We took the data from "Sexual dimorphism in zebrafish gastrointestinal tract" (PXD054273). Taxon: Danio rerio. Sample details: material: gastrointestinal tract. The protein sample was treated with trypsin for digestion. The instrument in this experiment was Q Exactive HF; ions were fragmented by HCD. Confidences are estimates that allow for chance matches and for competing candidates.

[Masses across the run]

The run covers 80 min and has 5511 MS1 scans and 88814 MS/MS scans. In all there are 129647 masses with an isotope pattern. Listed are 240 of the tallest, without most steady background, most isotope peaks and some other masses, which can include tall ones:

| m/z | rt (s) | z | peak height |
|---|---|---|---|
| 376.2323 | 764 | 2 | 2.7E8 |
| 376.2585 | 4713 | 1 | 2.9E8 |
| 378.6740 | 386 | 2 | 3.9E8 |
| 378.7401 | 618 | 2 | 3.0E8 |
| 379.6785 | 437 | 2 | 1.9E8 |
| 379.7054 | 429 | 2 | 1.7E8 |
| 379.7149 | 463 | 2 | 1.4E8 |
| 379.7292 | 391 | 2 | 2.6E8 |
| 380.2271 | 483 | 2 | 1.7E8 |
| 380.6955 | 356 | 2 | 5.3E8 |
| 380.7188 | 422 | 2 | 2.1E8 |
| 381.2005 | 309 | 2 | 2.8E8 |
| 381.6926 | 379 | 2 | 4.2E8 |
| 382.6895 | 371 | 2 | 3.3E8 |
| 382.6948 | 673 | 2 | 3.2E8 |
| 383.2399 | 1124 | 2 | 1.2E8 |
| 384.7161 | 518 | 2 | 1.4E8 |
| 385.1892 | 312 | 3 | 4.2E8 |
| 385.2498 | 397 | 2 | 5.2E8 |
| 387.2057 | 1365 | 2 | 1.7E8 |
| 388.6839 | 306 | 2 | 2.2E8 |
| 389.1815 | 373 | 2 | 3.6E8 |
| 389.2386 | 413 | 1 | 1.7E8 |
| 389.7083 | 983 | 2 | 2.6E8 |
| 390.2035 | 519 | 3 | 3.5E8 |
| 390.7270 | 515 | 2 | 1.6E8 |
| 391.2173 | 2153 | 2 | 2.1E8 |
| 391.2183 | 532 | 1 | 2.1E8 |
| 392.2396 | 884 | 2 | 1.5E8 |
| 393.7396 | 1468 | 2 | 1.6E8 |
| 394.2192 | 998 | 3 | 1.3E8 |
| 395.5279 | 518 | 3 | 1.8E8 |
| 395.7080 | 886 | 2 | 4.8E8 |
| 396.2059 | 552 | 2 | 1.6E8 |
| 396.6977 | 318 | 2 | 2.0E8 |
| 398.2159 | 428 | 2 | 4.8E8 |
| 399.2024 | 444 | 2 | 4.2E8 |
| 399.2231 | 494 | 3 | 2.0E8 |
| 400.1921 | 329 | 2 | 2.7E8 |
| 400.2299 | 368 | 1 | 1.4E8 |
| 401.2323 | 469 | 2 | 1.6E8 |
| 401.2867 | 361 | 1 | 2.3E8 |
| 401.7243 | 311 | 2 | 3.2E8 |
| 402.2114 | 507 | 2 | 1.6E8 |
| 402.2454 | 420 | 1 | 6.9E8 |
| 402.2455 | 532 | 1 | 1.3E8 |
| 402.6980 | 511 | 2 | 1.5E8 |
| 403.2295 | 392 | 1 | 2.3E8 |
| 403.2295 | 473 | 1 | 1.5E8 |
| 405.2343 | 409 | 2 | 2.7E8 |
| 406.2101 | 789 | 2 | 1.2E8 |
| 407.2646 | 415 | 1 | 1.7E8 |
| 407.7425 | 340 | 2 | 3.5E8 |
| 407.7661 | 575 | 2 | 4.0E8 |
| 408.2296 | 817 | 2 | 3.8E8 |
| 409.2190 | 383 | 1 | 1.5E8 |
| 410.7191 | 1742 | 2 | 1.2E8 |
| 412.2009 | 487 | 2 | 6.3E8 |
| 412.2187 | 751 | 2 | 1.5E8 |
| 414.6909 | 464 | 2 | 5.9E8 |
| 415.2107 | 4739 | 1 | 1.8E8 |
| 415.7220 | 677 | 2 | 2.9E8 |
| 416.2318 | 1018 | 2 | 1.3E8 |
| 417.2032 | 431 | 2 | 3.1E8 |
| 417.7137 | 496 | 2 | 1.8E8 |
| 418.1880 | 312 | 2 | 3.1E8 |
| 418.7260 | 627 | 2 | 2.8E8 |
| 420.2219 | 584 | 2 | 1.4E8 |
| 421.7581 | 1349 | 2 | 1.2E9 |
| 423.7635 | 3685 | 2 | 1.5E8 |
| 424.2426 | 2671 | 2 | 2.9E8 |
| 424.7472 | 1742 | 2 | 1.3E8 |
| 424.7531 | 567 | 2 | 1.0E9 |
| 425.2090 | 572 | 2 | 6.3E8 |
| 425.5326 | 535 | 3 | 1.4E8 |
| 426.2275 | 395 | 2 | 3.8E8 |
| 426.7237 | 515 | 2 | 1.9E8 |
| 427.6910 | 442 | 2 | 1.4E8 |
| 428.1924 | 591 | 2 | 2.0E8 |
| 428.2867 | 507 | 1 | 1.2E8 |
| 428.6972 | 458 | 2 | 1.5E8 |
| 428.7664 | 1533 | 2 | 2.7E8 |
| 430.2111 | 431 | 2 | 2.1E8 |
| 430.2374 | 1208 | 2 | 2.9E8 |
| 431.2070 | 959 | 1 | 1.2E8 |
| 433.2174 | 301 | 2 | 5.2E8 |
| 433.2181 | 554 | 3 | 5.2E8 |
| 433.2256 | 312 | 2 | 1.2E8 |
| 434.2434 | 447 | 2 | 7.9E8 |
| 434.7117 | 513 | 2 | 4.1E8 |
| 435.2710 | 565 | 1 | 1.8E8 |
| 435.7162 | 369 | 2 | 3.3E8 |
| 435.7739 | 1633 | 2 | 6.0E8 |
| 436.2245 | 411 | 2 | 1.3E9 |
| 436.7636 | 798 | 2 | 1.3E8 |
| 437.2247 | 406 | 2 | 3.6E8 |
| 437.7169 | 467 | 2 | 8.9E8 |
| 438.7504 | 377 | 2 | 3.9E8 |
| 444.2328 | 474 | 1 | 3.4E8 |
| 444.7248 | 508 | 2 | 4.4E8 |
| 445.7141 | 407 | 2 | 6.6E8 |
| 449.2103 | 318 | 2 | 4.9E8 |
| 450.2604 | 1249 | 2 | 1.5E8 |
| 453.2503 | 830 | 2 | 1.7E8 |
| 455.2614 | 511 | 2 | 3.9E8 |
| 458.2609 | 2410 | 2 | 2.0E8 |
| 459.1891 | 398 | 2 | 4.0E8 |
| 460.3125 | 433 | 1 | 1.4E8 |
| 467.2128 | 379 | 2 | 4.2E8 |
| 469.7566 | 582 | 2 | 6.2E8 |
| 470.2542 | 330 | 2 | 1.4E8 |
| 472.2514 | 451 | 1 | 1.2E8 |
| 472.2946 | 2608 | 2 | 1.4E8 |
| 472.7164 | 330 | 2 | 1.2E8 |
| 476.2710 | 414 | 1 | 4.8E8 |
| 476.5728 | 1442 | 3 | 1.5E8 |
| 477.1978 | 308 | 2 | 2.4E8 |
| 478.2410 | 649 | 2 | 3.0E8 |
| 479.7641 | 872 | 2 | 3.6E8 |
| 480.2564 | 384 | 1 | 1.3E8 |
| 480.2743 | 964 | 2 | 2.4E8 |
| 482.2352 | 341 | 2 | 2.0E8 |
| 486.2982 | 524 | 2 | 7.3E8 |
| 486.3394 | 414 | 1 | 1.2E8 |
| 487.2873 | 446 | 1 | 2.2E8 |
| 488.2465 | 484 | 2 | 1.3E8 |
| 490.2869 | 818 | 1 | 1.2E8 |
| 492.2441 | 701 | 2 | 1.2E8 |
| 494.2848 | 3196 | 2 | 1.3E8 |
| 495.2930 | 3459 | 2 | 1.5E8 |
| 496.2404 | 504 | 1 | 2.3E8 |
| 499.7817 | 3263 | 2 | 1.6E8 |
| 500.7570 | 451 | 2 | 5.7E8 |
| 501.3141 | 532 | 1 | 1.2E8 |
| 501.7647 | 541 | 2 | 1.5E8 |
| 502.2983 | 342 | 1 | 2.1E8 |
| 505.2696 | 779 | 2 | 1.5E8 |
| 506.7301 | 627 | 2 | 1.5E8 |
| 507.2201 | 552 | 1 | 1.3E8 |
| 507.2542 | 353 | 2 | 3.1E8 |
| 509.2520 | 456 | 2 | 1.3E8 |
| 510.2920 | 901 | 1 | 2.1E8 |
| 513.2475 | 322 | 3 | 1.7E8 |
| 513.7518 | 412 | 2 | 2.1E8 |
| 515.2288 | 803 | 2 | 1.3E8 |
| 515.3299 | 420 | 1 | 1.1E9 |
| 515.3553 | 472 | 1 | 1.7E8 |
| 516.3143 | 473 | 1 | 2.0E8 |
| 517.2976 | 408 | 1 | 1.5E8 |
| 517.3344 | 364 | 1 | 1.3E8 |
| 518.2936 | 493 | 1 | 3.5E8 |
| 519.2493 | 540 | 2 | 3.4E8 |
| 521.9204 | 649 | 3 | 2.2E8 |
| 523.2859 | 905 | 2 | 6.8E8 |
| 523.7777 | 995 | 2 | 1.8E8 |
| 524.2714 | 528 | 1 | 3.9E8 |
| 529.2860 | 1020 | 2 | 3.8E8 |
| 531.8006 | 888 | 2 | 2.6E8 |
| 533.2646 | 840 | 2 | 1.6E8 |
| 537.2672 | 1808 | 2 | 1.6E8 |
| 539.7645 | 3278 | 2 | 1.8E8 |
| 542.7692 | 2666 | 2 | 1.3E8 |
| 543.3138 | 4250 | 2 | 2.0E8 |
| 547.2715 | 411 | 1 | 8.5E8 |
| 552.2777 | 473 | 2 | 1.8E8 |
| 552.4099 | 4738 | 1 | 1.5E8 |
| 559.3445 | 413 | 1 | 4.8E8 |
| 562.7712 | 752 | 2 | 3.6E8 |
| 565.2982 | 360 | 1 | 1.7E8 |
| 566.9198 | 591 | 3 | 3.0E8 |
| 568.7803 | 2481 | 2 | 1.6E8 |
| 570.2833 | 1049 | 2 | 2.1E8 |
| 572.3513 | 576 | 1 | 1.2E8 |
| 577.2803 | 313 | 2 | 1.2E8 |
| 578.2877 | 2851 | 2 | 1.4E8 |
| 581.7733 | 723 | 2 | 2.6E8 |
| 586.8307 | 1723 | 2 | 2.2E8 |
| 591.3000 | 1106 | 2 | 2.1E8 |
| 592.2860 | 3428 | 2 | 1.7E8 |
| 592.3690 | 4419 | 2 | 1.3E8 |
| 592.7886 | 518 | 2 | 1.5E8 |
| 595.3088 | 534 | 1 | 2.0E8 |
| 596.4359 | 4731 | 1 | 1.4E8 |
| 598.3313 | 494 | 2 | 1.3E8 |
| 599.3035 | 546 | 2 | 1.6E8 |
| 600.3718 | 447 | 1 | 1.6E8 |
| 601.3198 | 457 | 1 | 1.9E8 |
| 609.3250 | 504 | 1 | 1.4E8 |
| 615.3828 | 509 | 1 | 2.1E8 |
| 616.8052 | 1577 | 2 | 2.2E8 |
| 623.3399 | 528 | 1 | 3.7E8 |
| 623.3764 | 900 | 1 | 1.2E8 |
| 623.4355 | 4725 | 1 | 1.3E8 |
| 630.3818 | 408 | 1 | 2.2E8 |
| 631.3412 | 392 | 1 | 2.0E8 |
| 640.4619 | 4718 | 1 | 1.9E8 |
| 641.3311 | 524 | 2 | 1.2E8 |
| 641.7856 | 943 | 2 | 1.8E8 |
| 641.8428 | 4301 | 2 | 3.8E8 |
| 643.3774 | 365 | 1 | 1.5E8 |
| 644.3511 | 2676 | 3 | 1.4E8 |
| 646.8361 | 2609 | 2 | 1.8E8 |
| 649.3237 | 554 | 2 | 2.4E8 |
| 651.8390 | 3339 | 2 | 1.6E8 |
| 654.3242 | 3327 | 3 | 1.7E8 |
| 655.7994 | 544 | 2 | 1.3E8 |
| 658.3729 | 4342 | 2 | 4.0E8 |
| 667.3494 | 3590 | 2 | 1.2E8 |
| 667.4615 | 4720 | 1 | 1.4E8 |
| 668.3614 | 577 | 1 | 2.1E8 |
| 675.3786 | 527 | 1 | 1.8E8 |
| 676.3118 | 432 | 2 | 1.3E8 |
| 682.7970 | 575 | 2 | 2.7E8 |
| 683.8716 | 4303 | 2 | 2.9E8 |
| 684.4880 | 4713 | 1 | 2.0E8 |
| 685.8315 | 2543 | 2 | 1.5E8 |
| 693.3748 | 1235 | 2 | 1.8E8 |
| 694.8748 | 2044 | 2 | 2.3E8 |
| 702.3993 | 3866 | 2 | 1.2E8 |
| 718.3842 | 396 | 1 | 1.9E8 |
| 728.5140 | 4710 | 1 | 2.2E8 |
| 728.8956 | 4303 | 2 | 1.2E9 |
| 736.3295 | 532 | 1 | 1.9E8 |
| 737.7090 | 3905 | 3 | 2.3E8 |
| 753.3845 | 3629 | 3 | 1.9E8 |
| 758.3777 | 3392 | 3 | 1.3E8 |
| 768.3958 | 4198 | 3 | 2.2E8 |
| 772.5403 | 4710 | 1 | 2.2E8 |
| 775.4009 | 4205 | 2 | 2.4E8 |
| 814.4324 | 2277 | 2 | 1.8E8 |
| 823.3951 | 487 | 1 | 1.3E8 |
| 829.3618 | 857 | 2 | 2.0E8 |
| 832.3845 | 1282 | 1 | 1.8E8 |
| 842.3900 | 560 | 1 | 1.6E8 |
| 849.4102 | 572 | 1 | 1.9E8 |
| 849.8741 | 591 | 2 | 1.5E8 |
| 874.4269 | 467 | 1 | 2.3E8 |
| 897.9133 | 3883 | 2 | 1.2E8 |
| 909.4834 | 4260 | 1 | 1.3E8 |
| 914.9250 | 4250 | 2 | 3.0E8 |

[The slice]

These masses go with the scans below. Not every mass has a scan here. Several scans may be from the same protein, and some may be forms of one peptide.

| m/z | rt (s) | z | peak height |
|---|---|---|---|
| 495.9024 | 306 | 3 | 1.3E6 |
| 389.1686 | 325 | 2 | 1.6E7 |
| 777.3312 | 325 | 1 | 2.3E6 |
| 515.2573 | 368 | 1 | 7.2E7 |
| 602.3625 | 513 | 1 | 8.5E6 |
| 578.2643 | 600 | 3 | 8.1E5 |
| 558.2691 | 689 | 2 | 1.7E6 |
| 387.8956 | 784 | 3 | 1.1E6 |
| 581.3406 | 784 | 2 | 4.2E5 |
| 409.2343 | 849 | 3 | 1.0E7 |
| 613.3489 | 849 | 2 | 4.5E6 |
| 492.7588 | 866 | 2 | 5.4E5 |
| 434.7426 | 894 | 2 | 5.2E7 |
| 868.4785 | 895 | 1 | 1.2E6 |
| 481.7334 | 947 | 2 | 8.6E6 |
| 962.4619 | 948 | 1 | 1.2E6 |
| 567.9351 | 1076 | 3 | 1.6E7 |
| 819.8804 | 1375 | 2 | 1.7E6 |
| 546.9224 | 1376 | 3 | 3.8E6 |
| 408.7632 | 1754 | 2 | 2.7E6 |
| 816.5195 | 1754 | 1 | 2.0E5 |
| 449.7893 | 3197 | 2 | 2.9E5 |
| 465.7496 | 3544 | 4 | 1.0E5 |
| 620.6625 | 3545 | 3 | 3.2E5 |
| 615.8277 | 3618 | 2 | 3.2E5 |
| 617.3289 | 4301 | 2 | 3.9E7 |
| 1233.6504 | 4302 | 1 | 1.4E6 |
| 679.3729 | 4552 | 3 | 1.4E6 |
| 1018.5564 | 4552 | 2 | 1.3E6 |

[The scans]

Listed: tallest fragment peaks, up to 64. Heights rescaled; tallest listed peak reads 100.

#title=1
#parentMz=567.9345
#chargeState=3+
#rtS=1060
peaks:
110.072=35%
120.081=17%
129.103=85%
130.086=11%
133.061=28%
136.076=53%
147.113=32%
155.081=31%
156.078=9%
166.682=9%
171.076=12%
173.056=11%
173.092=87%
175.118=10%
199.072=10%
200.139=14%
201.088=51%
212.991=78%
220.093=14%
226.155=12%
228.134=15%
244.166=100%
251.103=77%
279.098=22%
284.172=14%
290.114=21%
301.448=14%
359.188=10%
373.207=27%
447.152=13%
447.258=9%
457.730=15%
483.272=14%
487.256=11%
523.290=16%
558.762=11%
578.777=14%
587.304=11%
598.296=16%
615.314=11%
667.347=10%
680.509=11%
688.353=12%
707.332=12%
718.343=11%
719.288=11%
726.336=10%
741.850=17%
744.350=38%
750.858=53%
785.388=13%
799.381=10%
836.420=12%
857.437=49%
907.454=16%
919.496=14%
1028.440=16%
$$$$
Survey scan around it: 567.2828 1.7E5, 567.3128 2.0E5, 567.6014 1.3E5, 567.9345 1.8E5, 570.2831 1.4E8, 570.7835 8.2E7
Explained peaks: 147.113: y(1) +K | 284.172: y(2) +H | 483.272: y(4) +QA | 598.296: y(5) +D | 1028.440: y(8) +EDW | 578.777: y(9)++ +K | 707.332: y(12)++ +SGL | 750.858: y(13)++ +S | 201.088: b(2) +AE | 129.103: y(1)-H2O | 130.086: y(1)-NH3 | 741.850: y(13)-H2O++ | 173.092: a(2) | 110.072: Imm-H
Proposed sequence: AESSGLKEDWDQAHK at M+1 (99%)

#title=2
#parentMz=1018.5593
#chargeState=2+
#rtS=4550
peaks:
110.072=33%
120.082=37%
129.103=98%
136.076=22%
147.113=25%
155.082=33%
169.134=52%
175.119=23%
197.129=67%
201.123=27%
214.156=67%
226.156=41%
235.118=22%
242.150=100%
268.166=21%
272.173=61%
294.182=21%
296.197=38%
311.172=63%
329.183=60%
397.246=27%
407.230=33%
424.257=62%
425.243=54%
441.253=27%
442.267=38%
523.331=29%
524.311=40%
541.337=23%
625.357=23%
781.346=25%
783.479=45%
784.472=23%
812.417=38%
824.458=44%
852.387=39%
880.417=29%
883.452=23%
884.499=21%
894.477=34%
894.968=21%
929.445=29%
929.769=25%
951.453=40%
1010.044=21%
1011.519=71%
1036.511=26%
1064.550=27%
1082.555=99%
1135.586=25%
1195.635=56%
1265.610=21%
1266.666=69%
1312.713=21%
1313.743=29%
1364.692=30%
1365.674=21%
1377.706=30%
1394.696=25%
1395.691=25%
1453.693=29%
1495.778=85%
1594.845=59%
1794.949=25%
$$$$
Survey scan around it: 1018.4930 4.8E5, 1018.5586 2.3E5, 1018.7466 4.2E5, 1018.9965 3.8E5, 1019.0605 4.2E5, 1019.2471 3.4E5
Explained peaks: 812.417: y(7) | 883.452: y(8) +A | 1011.519: y(10) +GA | 1082.555: y(11) +A | 1195.635: y(12) +I | 1266.666: y(13) +A | 1495.778: y(15) +TQ | 1594.845: y(16) +V | 1794.949: y(18) +SI | 242.150: b(2) +QL | 329.183: b(3) +S | 442.267: b(4) +I | 541.337: b(5) +V | 1377.706: y(14)-NH3 | 311.172: b(3)-H2O | 424.257: b(4)-H2O | 425.243: b(4)-NH3 | 524.311: b(5)-NH3 | 625.357: b(6)-NH3 | 824.458: b(8)-NH3 | 894.477: b(18)-H2O++ | 894.968: b(18)-NH3++ | 214.156: a(2) | 1010.044: parent-NH3++ | 201.123: LS internal | 110.072: Imm-H
Proposed sequence: QLSIVTQAIAGAAHTLDDVI (99%)

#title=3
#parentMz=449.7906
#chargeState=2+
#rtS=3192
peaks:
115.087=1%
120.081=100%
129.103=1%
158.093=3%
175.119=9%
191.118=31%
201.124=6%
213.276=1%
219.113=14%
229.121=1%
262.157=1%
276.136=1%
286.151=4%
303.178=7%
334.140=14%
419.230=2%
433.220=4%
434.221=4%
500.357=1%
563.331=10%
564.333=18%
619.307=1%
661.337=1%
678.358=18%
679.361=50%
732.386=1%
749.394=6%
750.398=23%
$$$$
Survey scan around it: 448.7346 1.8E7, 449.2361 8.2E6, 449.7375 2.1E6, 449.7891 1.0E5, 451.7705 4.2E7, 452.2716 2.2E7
Explained peaks: 175.119: y(1) +R | 500.357: y(4) +LLV | 158.093: y(1)-NH3
Proposed sequence: EGIVLLVR (90%)
Another precursor seems to contribute: FADIFGAR (2+), giving 219.113: b(2) | 303.178: y(3) | 334.140: b(3) | 563.331: y(5) | 678.358: y(6) | 749.394: y(7)

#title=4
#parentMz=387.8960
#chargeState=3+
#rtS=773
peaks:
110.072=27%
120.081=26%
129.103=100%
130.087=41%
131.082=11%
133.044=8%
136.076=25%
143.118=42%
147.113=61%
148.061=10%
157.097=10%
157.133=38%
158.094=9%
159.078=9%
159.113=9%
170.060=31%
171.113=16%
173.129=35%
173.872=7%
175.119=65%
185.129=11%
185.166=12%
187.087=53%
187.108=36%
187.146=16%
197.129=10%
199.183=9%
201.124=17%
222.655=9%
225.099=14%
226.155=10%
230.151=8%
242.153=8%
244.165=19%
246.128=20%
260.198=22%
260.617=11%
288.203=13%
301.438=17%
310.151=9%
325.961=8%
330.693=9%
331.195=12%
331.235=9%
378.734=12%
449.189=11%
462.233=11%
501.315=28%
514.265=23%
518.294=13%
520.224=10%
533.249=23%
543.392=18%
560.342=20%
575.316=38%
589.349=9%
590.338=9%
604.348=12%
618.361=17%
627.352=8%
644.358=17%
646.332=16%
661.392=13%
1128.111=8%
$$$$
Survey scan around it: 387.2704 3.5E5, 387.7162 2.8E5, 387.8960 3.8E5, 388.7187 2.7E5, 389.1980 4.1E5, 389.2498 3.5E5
Explained peaks: 147.113: y(1) +K | 260.198: y(2) +L | 331.235: y(3) +A | 543.392: y(5) +LV | 225.099: b(2) +SH | 449.189: b(4) +SH | 520.224: b(5) +A | 260.617: b(5)++ | 310.151: b(6)++ +V | 129.103: y(1)-H2O | 130.087: y(1)-NH3 | 110.072: Imm-H
Proposed sequence: SHSHAVLVALK (99%)

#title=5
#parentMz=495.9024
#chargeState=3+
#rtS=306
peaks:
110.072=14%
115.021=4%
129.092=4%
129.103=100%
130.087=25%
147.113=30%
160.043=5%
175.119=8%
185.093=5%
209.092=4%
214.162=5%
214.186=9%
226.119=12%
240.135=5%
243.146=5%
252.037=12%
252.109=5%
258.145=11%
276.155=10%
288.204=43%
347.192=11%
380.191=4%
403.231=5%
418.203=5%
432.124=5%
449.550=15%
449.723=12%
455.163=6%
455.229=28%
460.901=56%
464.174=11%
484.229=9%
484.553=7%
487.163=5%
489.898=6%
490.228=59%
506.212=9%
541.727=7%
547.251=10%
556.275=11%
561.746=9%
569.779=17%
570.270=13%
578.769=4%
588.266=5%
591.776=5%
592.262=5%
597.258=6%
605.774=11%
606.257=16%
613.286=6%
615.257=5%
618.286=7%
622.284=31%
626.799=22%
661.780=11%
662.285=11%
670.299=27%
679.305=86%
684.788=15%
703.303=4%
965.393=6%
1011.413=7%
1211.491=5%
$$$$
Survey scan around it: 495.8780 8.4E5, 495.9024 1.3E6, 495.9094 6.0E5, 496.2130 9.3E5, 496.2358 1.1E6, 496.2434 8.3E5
Explained peaks: 147.113: y(1) +K | 276.155: y(2) +E | 347.192: y(3) +A | 613.286: y(5) +EH | 449.723: y(7)++ +ER | 578.769: y(9)++ +EE | 622.284: y(10)++ +S | 679.305: y(11)++ +N | 243.146: b(2) +KN | 588.266: b(5) +SEE | 605.774: b(10)++ | 670.299: b(11)++ +E | 129.103: y(1)-H2O | 130.087: y(1)-NH3 | 258.145: y(2)-H2O | 226.119: b(2)-NH3 | 561.746: b(9)-NH3++ | 597.258: b(10)-NH3++ | 661.780: b(11)-NH3++ | 489.898: parent-H2O+++ | 490.228: parent-NH3+++ | 110.072: Imm-H | 662.285: b(11)-NH3++ isotope
Proposed sequence: KNSEEEREHAEK (99%)

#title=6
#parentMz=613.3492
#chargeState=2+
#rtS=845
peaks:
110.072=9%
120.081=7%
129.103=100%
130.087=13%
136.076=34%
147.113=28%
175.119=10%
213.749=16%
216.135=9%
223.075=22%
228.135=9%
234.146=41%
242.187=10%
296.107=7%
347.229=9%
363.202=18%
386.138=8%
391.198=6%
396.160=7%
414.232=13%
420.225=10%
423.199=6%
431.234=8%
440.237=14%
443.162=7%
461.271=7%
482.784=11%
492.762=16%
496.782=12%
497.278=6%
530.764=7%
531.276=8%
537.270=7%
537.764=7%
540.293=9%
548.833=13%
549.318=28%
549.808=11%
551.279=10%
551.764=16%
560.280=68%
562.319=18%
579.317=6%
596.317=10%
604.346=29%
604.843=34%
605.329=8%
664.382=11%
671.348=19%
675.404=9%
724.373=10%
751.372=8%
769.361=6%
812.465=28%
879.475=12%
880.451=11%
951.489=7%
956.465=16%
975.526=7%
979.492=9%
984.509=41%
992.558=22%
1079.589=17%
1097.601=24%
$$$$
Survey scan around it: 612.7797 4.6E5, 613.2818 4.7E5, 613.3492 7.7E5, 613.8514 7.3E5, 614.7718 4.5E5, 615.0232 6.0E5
Explained peaks: 147.113: y(1) +K | 234.146: y(2) +S | 347.229: y(3) +L | 461.271: y(4) +N | 562.319: y(5) +T | 675.404: y(6) +I | 812.465: y(7) +H | 984.509: y(9) +GD | 492.762: y(9)++ | 1097.601: y(10) +L | 242.187: b(2) +KL | 414.232: b(4) +GD | 664.382: b(6) +HI | 879.475: b(8) +TN | 440.237: b(8)++ | 992.558: b(9) +L | 496.782: b(9)++ | 1079.589: b(10) +S | 540.293: b(10)++ | 129.103: y(1)-H2O | 130.087: y(1)-NH3 | 216.135: y(2)-H2O | 431.234: b(8)-H2O++ | 975.526: b(9)-NH3 | 604.346: parent-H2O++ | 604.843: parent-NH3++ | 228.135: NL internal | 423.199: LGDH internal | 110.072: Imm-H
Proposed sequence: KLGDHITNLSK (99%)

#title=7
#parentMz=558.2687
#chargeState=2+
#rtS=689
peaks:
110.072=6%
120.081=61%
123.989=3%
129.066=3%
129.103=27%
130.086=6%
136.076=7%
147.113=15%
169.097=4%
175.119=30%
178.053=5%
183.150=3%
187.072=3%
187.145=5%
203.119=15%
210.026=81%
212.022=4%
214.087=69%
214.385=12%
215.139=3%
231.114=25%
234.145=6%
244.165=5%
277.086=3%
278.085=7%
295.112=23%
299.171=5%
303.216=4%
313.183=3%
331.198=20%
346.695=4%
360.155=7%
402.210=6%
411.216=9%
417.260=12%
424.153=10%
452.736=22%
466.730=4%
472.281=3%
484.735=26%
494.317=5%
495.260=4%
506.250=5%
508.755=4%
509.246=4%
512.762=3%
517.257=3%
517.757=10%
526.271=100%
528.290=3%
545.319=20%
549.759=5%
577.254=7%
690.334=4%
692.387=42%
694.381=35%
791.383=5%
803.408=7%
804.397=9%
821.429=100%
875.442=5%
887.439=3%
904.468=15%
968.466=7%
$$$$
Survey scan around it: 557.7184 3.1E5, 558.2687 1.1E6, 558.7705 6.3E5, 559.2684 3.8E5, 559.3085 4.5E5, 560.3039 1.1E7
Explained peaks: 175.119: y(1) +R | 303.216: y(2) +K | 417.260: y(3) +N | 545.319: y(4) +Q | 692.387: y(5) +F | 346.695: y(5)++ | 821.429: y(6) +E | 411.216: y(6)++ | 968.466: y(7) +M(ox) | 484.735: y(7)++ | 295.112: b(2) +FM(ox) | 424.153: b(3) +E | 528.290: y(4)-NH3 | 803.408: y(6)-H2O | 804.397: y(6)-NH3 | 402.210: y(6)-H2O++ | 904.468: y(7)-CH4SO | 452.736: y(7)-CH4SO++ | 231.114: b(2)-CH4SO | 360.155: b(3)-CH4SO | 526.271: parent-CH4SO++ | 549.759: parent-NH3++ | 120.081: Imm-F
Proposed sequence: FM(ox)EFQNKR (99%)

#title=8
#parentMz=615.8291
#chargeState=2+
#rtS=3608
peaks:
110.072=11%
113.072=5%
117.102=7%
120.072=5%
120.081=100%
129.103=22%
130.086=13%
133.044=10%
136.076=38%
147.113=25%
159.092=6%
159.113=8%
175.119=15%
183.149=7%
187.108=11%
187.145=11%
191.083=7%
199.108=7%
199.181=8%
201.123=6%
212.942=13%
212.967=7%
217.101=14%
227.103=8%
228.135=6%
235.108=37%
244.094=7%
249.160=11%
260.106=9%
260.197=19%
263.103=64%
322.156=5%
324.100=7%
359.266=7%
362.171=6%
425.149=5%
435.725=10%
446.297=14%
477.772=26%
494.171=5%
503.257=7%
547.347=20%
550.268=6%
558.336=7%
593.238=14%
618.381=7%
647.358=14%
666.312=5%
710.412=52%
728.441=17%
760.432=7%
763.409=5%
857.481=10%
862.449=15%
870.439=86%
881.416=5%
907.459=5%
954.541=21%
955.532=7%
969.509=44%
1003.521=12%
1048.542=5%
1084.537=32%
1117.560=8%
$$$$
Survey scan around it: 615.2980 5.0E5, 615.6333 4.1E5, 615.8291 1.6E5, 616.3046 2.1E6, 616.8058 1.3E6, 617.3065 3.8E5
Explained peaks: 175.119: y(1) +R | 647.358: y(5) | 760.432: y(6) +L | 1003.521: y(8) +DQ | 1117.560: y(9) +N | 228.135: b(2) +IN
Proposed sequence: INDQLMLLDR (90%)
Another precursor seems to contribute: FDVC(cam)YTSVLK (2+), giving 147.113: y(1) | 260.197: y(2) | 263.103: b(2) | 359.266: y(3) | 362.171: b(3) | 446.297: y(4) | 547.347: y(5) | 710.412: y(6) | 870.439: y(7) | 969.509: y(8) | 1084.537: y(9)

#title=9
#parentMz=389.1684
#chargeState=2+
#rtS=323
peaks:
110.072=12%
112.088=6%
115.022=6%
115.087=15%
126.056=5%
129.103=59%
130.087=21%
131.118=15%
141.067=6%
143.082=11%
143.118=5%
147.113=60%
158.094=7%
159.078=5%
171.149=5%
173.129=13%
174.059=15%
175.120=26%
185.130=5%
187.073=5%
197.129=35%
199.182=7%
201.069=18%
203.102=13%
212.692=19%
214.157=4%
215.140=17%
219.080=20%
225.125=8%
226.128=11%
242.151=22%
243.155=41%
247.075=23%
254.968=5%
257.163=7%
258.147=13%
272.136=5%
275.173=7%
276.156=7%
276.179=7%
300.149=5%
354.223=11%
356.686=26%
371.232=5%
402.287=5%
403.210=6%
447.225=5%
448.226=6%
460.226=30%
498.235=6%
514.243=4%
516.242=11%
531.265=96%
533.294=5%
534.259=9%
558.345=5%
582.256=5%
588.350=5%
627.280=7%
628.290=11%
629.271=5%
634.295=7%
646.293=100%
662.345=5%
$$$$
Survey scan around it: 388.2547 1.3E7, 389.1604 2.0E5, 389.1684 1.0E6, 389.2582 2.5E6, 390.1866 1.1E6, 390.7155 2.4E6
Explained peaks: 175.120: y(1) +R | 403.210: y(3) +NN | 460.226: y(4) +G | 531.265: y(5) +A | 646.293: y(6) +D | 247.075: b(2) +MD | 158.094: y(1)-NH3 | 272.136: y(2)-NH3 | 514.243: y(5)-NH3 | 629.271: y(6)-NH3 | 219.080: a(2) | 112.088: Imm-R-NH3
Proposed sequence: MDAGNNR (99%)

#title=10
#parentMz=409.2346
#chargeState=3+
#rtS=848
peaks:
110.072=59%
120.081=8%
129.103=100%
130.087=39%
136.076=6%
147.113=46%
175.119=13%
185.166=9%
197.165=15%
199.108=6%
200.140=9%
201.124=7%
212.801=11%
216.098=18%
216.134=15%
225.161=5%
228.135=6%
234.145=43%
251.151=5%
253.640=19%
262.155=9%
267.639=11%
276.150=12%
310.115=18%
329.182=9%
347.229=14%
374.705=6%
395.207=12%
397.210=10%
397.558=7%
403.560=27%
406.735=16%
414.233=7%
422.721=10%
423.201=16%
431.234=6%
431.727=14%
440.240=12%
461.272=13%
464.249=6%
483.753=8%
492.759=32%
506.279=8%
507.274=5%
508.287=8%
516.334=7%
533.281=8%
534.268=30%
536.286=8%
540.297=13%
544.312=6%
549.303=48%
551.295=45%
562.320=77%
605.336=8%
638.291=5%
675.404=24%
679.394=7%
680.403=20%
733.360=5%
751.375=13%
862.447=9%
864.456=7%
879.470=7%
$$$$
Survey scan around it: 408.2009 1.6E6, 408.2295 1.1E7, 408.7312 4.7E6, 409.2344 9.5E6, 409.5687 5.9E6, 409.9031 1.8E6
Same neutral mass as scan 6, in a different charge state and at about the same time. The peaks in common include that scan's b(10)++, y(1), y(2), y(3), y(4), y(5), y(6) and y(9)++.
Explained peaks: 147.113: y(1) +K | 234.145: y(2) +S | 347.229: y(3) +L | 461.272: y(4) +N | 562.320: y(5) +T | 675.404: y(6) +I | 406.735: y(7)++ +H | 464.249: y(8)++ +D | 492.759: y(9)++ +G | 549.303: y(10)++ +L | 414.233: b(4) | 551.295: b(5) +H | 276.150: b(5)++ | 879.470: b(8) +ITN | 440.240: b(8)++ | 540.297: b(10)++ +LS | 129.103: y(1)-H2O | 130.087: y(1)-NH3 | 216.134: y(2)-H2O | 544.312: y(5)-H2O | 483.753: y(9)-H2O++ | 225.161: b(2)-NH3 | 397.210: b(4)-NH3 | 199.108: b(4)-NH3++ | 533.281: b(5)-H2O | 534.268: b(5)-NH3 | 267.639: b(5)-NH3++ | 374.705: b(7)-NH3++ | 862.447: b(8)-NH3 | 431.234: b(8)-H2O++ | 431.727: b(8)-NH3++ | 403.560: parent-NH3+++ | 200.140: NL-CO internal | 201.124: LS internal | 216.098: TN internal | 228.135: NL internal | 251.151: HI internal | 310.115: GDH internal | 329.182: ITN internal | 423.201: LGDH internal | 110.072: Imm-H
Proposed sequence: KLGDHITNLSK (99%)

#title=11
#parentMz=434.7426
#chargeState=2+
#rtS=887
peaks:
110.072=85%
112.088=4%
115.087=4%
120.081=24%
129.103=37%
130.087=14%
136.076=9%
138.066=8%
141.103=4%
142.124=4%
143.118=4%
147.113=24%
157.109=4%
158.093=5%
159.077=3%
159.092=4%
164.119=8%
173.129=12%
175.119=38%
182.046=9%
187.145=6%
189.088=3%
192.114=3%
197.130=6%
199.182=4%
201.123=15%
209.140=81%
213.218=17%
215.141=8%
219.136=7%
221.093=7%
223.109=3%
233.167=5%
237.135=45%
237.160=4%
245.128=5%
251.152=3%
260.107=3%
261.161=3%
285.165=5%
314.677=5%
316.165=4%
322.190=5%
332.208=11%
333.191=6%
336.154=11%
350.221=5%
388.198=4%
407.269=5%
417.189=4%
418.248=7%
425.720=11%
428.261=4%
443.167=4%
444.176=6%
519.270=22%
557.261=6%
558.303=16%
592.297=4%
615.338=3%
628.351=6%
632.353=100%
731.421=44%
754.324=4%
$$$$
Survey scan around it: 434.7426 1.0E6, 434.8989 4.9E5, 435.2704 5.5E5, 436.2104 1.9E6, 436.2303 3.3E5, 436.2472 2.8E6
Explained peaks: 175.119: y(1) +R | 333.191: y(3) +AS | 519.270: y(4) +W | 632.353: y(5) +I | 731.421: y(6) +V | 237.135: b(2) +HV | 350.221: b(3) +I | 157.109: y(1)-H2O | 158.093: y(1)-NH3 | 245.128: y(2)-NH3 | 316.165: y(3)-NH3 | 332.208: b(3)-H2O | 209.140: a(2) | 159.077: AS internal | 110.072: Imm-H | 112.088: Imm-R-NH3 | 159.092: Imm-W
Proposed sequence: HVIWASR (99%)

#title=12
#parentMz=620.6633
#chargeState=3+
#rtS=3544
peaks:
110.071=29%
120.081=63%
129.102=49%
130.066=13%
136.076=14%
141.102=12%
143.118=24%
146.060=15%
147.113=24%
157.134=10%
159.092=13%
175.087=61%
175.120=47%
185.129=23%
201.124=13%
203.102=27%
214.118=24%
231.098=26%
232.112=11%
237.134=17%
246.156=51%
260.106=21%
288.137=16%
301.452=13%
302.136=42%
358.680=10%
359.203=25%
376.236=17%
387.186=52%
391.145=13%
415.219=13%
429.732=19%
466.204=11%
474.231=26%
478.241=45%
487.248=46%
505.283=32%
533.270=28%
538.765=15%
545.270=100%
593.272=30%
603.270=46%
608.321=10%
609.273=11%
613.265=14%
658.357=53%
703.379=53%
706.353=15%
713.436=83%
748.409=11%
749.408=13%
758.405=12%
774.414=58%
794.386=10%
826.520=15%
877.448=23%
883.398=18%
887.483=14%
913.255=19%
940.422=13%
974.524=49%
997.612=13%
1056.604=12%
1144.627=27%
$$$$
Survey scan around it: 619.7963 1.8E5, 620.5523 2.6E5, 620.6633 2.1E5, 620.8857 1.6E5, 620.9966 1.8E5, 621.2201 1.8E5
Explained peaks: 175.120: y(1) +R | 246.156: y(2) +A | 533.270: y(5) +TAD | 703.379: y(7) +GL | 774.414: y(8) +A | 887.483: y(9) +I | 974.524: y(10) +S | 1144.627: y(12) +GI | 237.134: b(2) +HV | 466.204: b(4) +DN | 603.270: b(5) +H | 302.136: b(5)++ | 358.680: b(6)++ +I | 387.186: b(7)++ +G | 487.248: b(9)++ +IS | 478.241: b(9)-H2O++ | 110.071: Imm-H
Proposed sequence: HVDNHIGISIAGLTADAR (99%)

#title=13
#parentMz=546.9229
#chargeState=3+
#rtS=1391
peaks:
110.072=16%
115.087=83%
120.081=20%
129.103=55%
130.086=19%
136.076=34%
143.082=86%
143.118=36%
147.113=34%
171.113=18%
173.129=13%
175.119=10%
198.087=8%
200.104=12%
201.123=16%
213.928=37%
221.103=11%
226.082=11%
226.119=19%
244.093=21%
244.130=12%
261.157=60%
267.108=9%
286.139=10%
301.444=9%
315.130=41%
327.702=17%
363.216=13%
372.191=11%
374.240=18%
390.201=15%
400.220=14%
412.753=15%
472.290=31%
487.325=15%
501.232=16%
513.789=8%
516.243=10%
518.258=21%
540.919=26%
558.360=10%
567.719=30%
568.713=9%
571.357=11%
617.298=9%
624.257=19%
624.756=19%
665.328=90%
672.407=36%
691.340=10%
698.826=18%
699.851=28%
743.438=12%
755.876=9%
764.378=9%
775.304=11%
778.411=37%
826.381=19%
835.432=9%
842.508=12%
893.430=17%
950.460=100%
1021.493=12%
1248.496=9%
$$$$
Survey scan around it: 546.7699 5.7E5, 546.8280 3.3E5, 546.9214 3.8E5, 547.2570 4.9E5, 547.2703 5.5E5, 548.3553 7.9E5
Explained peaks: 147.113: y(1) +K | 261.157: y(2) +N | 374.240: y(3) +I | 487.325: y(4) +L | 558.360: y(5) +A | 617.298: y(10)++ | 698.826: y(11)++ +Y | 129.103: y(1)-H2O | 130.086: y(1)-NH3 | 244.130: y(2)-NH3 | 226.082: b(2)-NH3 | 775.304: b(6)-NH3 | 567.719: b(9)-H2O++ | 1248.496: b(10)-NH3 | 624.257: b(10)-H2O++ | 624.756: b(10)-NH3++ | 540.919: parent-H2O+++ | 136.076: Imm-Y
Proposed sequence: QNYDRDC(cam)EALINK (99%)
Another precursor seems to contribute: AAGDIFQENK (2+), giving 143.082: b(2) | 200.104: b(3) | 315.130: b(4) | 390.201: y(3) | 518.258: y(4) | 665.328: y(5) | 778.411: y(6) | 950.460: y(8) | 1021.493: y(9)

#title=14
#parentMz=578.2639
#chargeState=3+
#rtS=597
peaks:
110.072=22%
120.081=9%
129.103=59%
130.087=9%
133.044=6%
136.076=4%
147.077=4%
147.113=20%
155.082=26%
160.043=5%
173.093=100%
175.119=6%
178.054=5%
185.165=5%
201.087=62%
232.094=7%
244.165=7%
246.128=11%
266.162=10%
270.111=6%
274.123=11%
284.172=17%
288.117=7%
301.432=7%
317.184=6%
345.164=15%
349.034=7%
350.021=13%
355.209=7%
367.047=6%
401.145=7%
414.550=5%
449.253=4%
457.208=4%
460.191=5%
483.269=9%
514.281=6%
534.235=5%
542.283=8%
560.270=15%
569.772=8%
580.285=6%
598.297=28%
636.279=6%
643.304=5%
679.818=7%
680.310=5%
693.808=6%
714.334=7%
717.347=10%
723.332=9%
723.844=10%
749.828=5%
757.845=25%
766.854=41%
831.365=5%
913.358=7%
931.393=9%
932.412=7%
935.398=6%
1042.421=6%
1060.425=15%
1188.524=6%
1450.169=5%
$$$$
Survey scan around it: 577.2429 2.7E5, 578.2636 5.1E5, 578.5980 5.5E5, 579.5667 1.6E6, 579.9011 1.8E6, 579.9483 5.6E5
Explained peaks: 147.113: y(1) +K | 284.172: y(2) +H | 355.209: y(3) +A | 483.269: y(4) +Q | 598.297: y(5) +D | 931.393: y(7) +DW(diox) | 1060.425: y(8) +E | 1188.524: y(9) +K | 679.818: y(11)++ +GL | 723.332: y(12)++ +S | 766.854: y(13)++ +S | 831.365: y(14)++ +E | 201.087: b(2) +AE | 288.117: b(3) +S | 129.103: y(1)-H2O | 130.087: y(1)-NH3 | 266.162: y(2)-H2O | 580.285: y(5)-H2O | 1042.421: y(8)-H2O | 714.334: y(12)-H2O++ | 757.845: y(13)-H2O++ | 270.111: b(3)-H2O | 173.093: a(2) | 232.094: SSG internal | 110.072: Imm-H
Proposed sequence: AESSGLKEDW(diox)DQAHK (90%)

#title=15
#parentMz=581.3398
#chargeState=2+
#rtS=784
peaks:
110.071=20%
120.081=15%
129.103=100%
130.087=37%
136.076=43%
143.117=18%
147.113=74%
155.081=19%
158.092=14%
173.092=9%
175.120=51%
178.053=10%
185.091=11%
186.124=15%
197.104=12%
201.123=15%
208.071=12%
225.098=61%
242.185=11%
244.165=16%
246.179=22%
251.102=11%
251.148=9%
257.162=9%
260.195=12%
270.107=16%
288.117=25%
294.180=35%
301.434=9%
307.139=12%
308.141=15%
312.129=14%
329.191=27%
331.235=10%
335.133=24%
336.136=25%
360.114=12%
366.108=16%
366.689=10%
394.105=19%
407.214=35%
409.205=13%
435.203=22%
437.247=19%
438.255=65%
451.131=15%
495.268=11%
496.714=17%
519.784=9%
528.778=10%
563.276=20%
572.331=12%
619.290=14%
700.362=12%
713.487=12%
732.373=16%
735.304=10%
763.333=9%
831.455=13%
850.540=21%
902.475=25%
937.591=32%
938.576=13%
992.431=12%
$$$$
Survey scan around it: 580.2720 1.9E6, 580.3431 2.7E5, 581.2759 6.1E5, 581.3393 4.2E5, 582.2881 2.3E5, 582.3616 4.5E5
Same neutral mass as scan 4, in a different charge state and at about the same time. The peaks in common include that scan's b(2), y(1), y(2) and y(3).
Explained peaks: 147.113: y(1) +K | 260.195: y(2) +L | 331.235: y(3) +A | 713.487: y(7) | 850.540: y(8) +H | 937.591: y(9) +S | 225.098: b(2) +SH | 312.129: b(3) +S | 619.290: b(6) +HAV | 732.373: b(7) +L | 366.689: b(7)++ | 831.455: b(8) +V | 902.475: b(9) +A | 129.103: y(1)-H2O | 130.087: y(1)-NH3 | 242.185: y(2)-H2O | 407.214: b(8)-H2O++ | 197.104: a(2) | 572.331: parent-H2O++ | 110.071: Imm-H
Proposed sequence: SHSHAVLVALK (99%)

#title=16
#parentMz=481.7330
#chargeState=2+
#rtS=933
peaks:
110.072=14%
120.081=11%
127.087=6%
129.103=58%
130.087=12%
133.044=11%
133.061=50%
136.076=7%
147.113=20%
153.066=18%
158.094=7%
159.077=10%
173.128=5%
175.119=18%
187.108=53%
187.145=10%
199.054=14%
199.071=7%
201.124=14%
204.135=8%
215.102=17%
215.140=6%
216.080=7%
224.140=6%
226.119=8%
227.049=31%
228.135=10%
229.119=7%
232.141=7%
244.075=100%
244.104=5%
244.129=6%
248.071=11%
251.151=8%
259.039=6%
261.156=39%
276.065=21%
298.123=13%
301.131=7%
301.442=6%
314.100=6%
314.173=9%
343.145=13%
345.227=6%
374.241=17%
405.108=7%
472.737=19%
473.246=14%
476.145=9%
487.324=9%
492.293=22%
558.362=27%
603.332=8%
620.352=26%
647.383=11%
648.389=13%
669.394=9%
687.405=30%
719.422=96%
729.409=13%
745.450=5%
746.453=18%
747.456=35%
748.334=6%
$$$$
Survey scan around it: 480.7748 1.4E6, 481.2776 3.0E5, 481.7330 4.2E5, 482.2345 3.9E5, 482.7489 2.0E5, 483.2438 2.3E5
Relative to scan 13, this peptide measures about 676.30 Da lighter. The peaks in common include scan 13's y(1), y(2), y(3), y(4) and y(5).
Explained peaks: 147.113: y(1) +K | 261.156: y(2) +N | 374.241: y(3) +I | 487.324: y(4) +L | 558.362: y(5) +A | 687.405: y(6) +E | 276.065: b(2) +DC(cam) | 405.108: b(3) +E | 476.145: b(4) +A | 129.103: y(1)-H2O | 130.087: y(1)-NH3 | 244.129: y(2)-NH3 | 669.394: y(6)-H2O | 248.071: a(2) | 314.173: EAL internal | 133.044: Imm-C(cam)
Proposed sequence: DC(cam)EALINK (99%)

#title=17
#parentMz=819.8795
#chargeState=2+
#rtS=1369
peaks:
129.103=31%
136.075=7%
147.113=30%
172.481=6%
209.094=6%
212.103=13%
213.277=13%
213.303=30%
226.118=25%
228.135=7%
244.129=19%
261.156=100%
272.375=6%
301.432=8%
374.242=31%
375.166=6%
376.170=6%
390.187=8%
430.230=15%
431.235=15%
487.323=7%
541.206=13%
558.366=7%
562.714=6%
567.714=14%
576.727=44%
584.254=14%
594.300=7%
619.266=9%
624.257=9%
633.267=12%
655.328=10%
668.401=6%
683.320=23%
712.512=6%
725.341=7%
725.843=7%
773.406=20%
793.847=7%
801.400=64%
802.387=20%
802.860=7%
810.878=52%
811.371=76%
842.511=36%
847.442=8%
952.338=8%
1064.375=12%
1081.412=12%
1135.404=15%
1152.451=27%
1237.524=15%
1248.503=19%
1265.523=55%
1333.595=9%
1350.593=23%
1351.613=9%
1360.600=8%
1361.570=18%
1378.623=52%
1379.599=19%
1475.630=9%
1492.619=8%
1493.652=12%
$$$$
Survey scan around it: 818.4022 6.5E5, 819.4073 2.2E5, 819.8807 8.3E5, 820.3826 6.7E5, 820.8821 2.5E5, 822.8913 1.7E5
Same neutral mass as scan 13, at another charge and at about the same time. The peaks in common include scan 13's y(1), y(2), y(3), y(4) and y(5).
Explained peaks: 147.113: y(1) +K | 261.156: y(2) +N | 374.242: y(3) +I | 487.323: y(4) +L | 558.366: y(5) +A | 847.442: y(7) +C(cam)E | 1081.412: b(8) | 541.206: b(8)++ | 1152.451: b(9) +A | 576.727: b(9)++ | 1265.523: b(10) +L | 633.267: b(10)++ | 1378.623: b(11) +I | 1492.619: b(12) +N | 129.103: y(1)-H2O | 244.129: y(2)-NH3 | 1379.599: y(11)-NH3 | 1493.652: y(12)-NH3 | 1064.375: b(8)-NH3 | 1135.404: b(9)-NH3 | 567.714: b(9)-H2O++ | 1248.503: b(10)-NH3 | 624.257: b(10)-H2O++ | 1360.600: b(11)-H2O | 1361.570: b(11)-NH3 | 1475.630: b(12)-NH3 | 810.878: parent-H2O++ | 811.371: parent-NH3++ | 228.135: IN internal | 136.075: Imm-Y
Proposed sequence: QNYDRDC(cam)EALINK (99%)

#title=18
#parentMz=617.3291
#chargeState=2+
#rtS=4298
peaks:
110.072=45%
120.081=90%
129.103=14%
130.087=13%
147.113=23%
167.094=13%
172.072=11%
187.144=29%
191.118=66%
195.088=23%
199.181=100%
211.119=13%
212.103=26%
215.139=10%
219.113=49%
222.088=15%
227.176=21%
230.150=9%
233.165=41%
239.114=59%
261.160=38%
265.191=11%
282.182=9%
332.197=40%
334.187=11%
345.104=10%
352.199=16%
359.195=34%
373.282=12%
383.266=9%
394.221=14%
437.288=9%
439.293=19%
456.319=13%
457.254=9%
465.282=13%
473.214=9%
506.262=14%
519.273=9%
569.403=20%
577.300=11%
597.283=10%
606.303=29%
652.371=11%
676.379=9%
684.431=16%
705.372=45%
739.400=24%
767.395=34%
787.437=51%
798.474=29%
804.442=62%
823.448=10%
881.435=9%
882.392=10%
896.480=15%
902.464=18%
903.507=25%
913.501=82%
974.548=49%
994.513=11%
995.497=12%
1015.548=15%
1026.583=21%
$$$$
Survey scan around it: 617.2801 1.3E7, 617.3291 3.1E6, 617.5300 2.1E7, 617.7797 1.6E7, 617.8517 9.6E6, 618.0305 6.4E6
Explained peaks: 147.113: y(1) +K | 359.195: y(3) +PD | 506.262: y(4) +F | 577.300: y(5) +A | 787.437: y(7) +PL | 394.221: y(7)++ | 902.464: y(8) +D | 1015.548: y(9) +L | 219.113: b(2) +AF | 332.197: b(3) +L | 129.103: y(1)-H2O | 130.087: y(1)-NH3 | 191.118: a(2) | 282.182: PLA internal | 120.081: Imm-F
Proposed sequence: AFLDPLAFPDK (99%)
Another precursor seems to contribute: FLAVVVSALC(cam)R (2+), giving 261.160: b(2) | 519.273: y(4) | 606.303: y(5) | 705.372: y(6) | 804.442: y(7) | 903.507: y(8) | 974.548: y(9)

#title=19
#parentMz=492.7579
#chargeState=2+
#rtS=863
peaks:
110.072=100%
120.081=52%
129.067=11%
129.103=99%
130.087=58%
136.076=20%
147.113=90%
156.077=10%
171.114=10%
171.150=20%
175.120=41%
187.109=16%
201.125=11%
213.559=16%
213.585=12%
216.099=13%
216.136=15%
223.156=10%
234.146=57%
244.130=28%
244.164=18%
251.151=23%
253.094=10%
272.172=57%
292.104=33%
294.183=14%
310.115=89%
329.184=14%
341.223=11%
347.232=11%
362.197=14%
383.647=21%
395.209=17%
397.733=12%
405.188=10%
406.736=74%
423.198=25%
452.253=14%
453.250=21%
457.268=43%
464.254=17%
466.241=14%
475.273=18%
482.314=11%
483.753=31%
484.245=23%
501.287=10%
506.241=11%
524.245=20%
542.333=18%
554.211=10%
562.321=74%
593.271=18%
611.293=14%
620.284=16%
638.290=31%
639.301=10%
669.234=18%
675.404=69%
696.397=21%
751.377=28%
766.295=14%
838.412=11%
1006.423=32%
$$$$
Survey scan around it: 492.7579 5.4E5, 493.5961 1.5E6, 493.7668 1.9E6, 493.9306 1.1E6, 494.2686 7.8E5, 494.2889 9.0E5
Relative to scan 10, this peptide measures about 241.18 Da lighter. Shared peaks include scan 10's y(1), y(2), y(3), y(5), y(6), y(7)++ and y(8)++. Moved by the same mass: that scan's b(5) to 310.115 (b(3) here), b(8) to 638.290 (b(6) here).
Explained peaks: 147.113: y(1) +K | 234.146: y(2) +S | 347.232: y(3) +L | 562.321: y(5) +TN | 675.404: y(6) +I | 406.736: y(7)++ +H | 464.254: y(8)++ +D | 310.115: b(3) +GDH | 423.198: b(4) +I | 524.245: b(5) +T | 638.290: b(6) +N | 751.377: b(7) +L | 838.412: b(8) +S | 129.103: y(1)-H2O | 130.087: y(1)-NH3 | 216.136: y(2)-H2O | 397.733: y(7)-H2O++ | 292.104: b(3)-H2O | 405.188: b(4)-H2O | 506.241: b(5)-H2O | 620.284: b(6)-H2O | 483.753: parent-H2O++ | 484.245: parent-NH3++ | 201.125: LS internal | 216.099: TN internal | 223.156: HI-CO internal | 251.151: HI internal | 253.094: DH internal | 329.184: ITN internal | 466.241: HITN internal | 110.072: Imm-H
Proposed sequence: GDHITNLSK (99%)

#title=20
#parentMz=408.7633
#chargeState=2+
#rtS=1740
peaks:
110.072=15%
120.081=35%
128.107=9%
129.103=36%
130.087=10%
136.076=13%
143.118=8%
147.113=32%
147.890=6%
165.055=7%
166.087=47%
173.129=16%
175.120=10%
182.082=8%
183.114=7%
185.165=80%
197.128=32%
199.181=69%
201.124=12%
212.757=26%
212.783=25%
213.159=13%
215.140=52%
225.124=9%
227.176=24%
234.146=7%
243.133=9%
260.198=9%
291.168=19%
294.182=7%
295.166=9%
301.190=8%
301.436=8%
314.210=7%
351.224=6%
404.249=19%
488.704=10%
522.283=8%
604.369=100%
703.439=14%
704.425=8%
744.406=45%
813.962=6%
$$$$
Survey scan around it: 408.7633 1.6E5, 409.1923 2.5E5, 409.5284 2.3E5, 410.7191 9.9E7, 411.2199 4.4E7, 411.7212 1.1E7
Explained peaks: 147.113: y(1) +K | 234.146: y(2) +S | 291.168: y(3) +G | 404.249: y(4) +I | 604.369: y(6) +SL | 703.439: y(7) +V | 213.159: b(2) +LV | 129.103: y(1)-H2O | 130.087: y(1)-NH3 | 185.165: a(2) | 314.210: SLI internal
Proposed sequence: LVSLIGSK (95%)

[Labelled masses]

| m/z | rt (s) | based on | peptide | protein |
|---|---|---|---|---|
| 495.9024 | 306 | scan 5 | KNSEEEREHAEK | fthl27 |
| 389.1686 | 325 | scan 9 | MDAGNNR | fthl27 |
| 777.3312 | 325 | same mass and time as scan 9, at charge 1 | MDAGNNR | fthl27 |
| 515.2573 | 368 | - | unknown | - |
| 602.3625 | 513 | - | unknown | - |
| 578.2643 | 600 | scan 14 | AESSGLKEDW(diox)DQAHK | naaladl1 |
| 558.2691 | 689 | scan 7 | FM(ox)EFQNKR | fthl27 |
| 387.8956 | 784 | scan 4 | SHSHAVLVALK | psma1 |
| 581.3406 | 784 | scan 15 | SHSHAVLVALK | psma1 |
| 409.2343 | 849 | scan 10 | KLGDHITNLSK | fthl27 |
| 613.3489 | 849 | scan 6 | KLGDHITNLSK | fthl27 |
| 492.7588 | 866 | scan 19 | GDHITNLSK | fthl27 |
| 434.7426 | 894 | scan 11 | HVIWASR | naaladl1 |
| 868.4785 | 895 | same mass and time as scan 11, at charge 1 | HVIWASR | naaladl1 |
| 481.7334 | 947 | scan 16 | DC(cam)EALINK | fthl27 |
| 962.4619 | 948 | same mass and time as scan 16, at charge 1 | DC(cam)EALINK | fthl27 |
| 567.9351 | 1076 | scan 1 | AESSGLKEDWDQAHK at M+1 | naaladl1 |
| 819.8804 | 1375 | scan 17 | QNYDRDC(cam)EALINK | fthl27 |
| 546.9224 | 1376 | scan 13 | QNYDRDC(cam)EALINK | fthl27 |
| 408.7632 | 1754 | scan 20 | LVSLIGSK | psma1 |
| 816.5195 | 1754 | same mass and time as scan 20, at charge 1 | LVSLIGSK | psma1 |
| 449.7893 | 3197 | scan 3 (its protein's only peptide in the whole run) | EGIVLLVR | ncapd3 (rests on one peptide) |
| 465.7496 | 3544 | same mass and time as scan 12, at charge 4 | HVDNHIGISIAGLTADAR | psma1 |
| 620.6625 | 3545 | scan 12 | HVDNHIGISIAGLTADAR | psma1 |
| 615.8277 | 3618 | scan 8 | INDQLMLLDR | naaladl1 |
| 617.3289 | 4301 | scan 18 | AFLDPLAFPDK | naaladl1 |
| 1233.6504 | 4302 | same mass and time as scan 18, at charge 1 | AFLDPLAFPDK | naaladl1 |
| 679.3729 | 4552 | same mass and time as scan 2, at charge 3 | QLSIVTQAIAGAAHTLDDVI | naaladl1 |
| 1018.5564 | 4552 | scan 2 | QLSIVTQAIAGAAHTLDDVI | naaladl1 |

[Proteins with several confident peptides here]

- Scans 1, 2, 8, 11, 14 and 18: 5 peptides of Aminopeptidase NAALADL1 (naaladl1, A2BGQ8). These scans cover residues 658-678, 683-689 and 706-740 of its 740 residues.
- Scans 4, 12, 15 and 20: 3 peptides of Proteasome subunit alpha type (psma1, Q6DGX8). These scans cover residues 40-50, 65-82 and 108-115 of its 262 residues.
- Scans 5, 6, 7, 9, 10, 13, 16, 17 and 19: 7 peptides of Ferritin (fthl27, Q6DHT8). These scans cover residues 7-19, 54-73 and 144-161 of its 174 residues.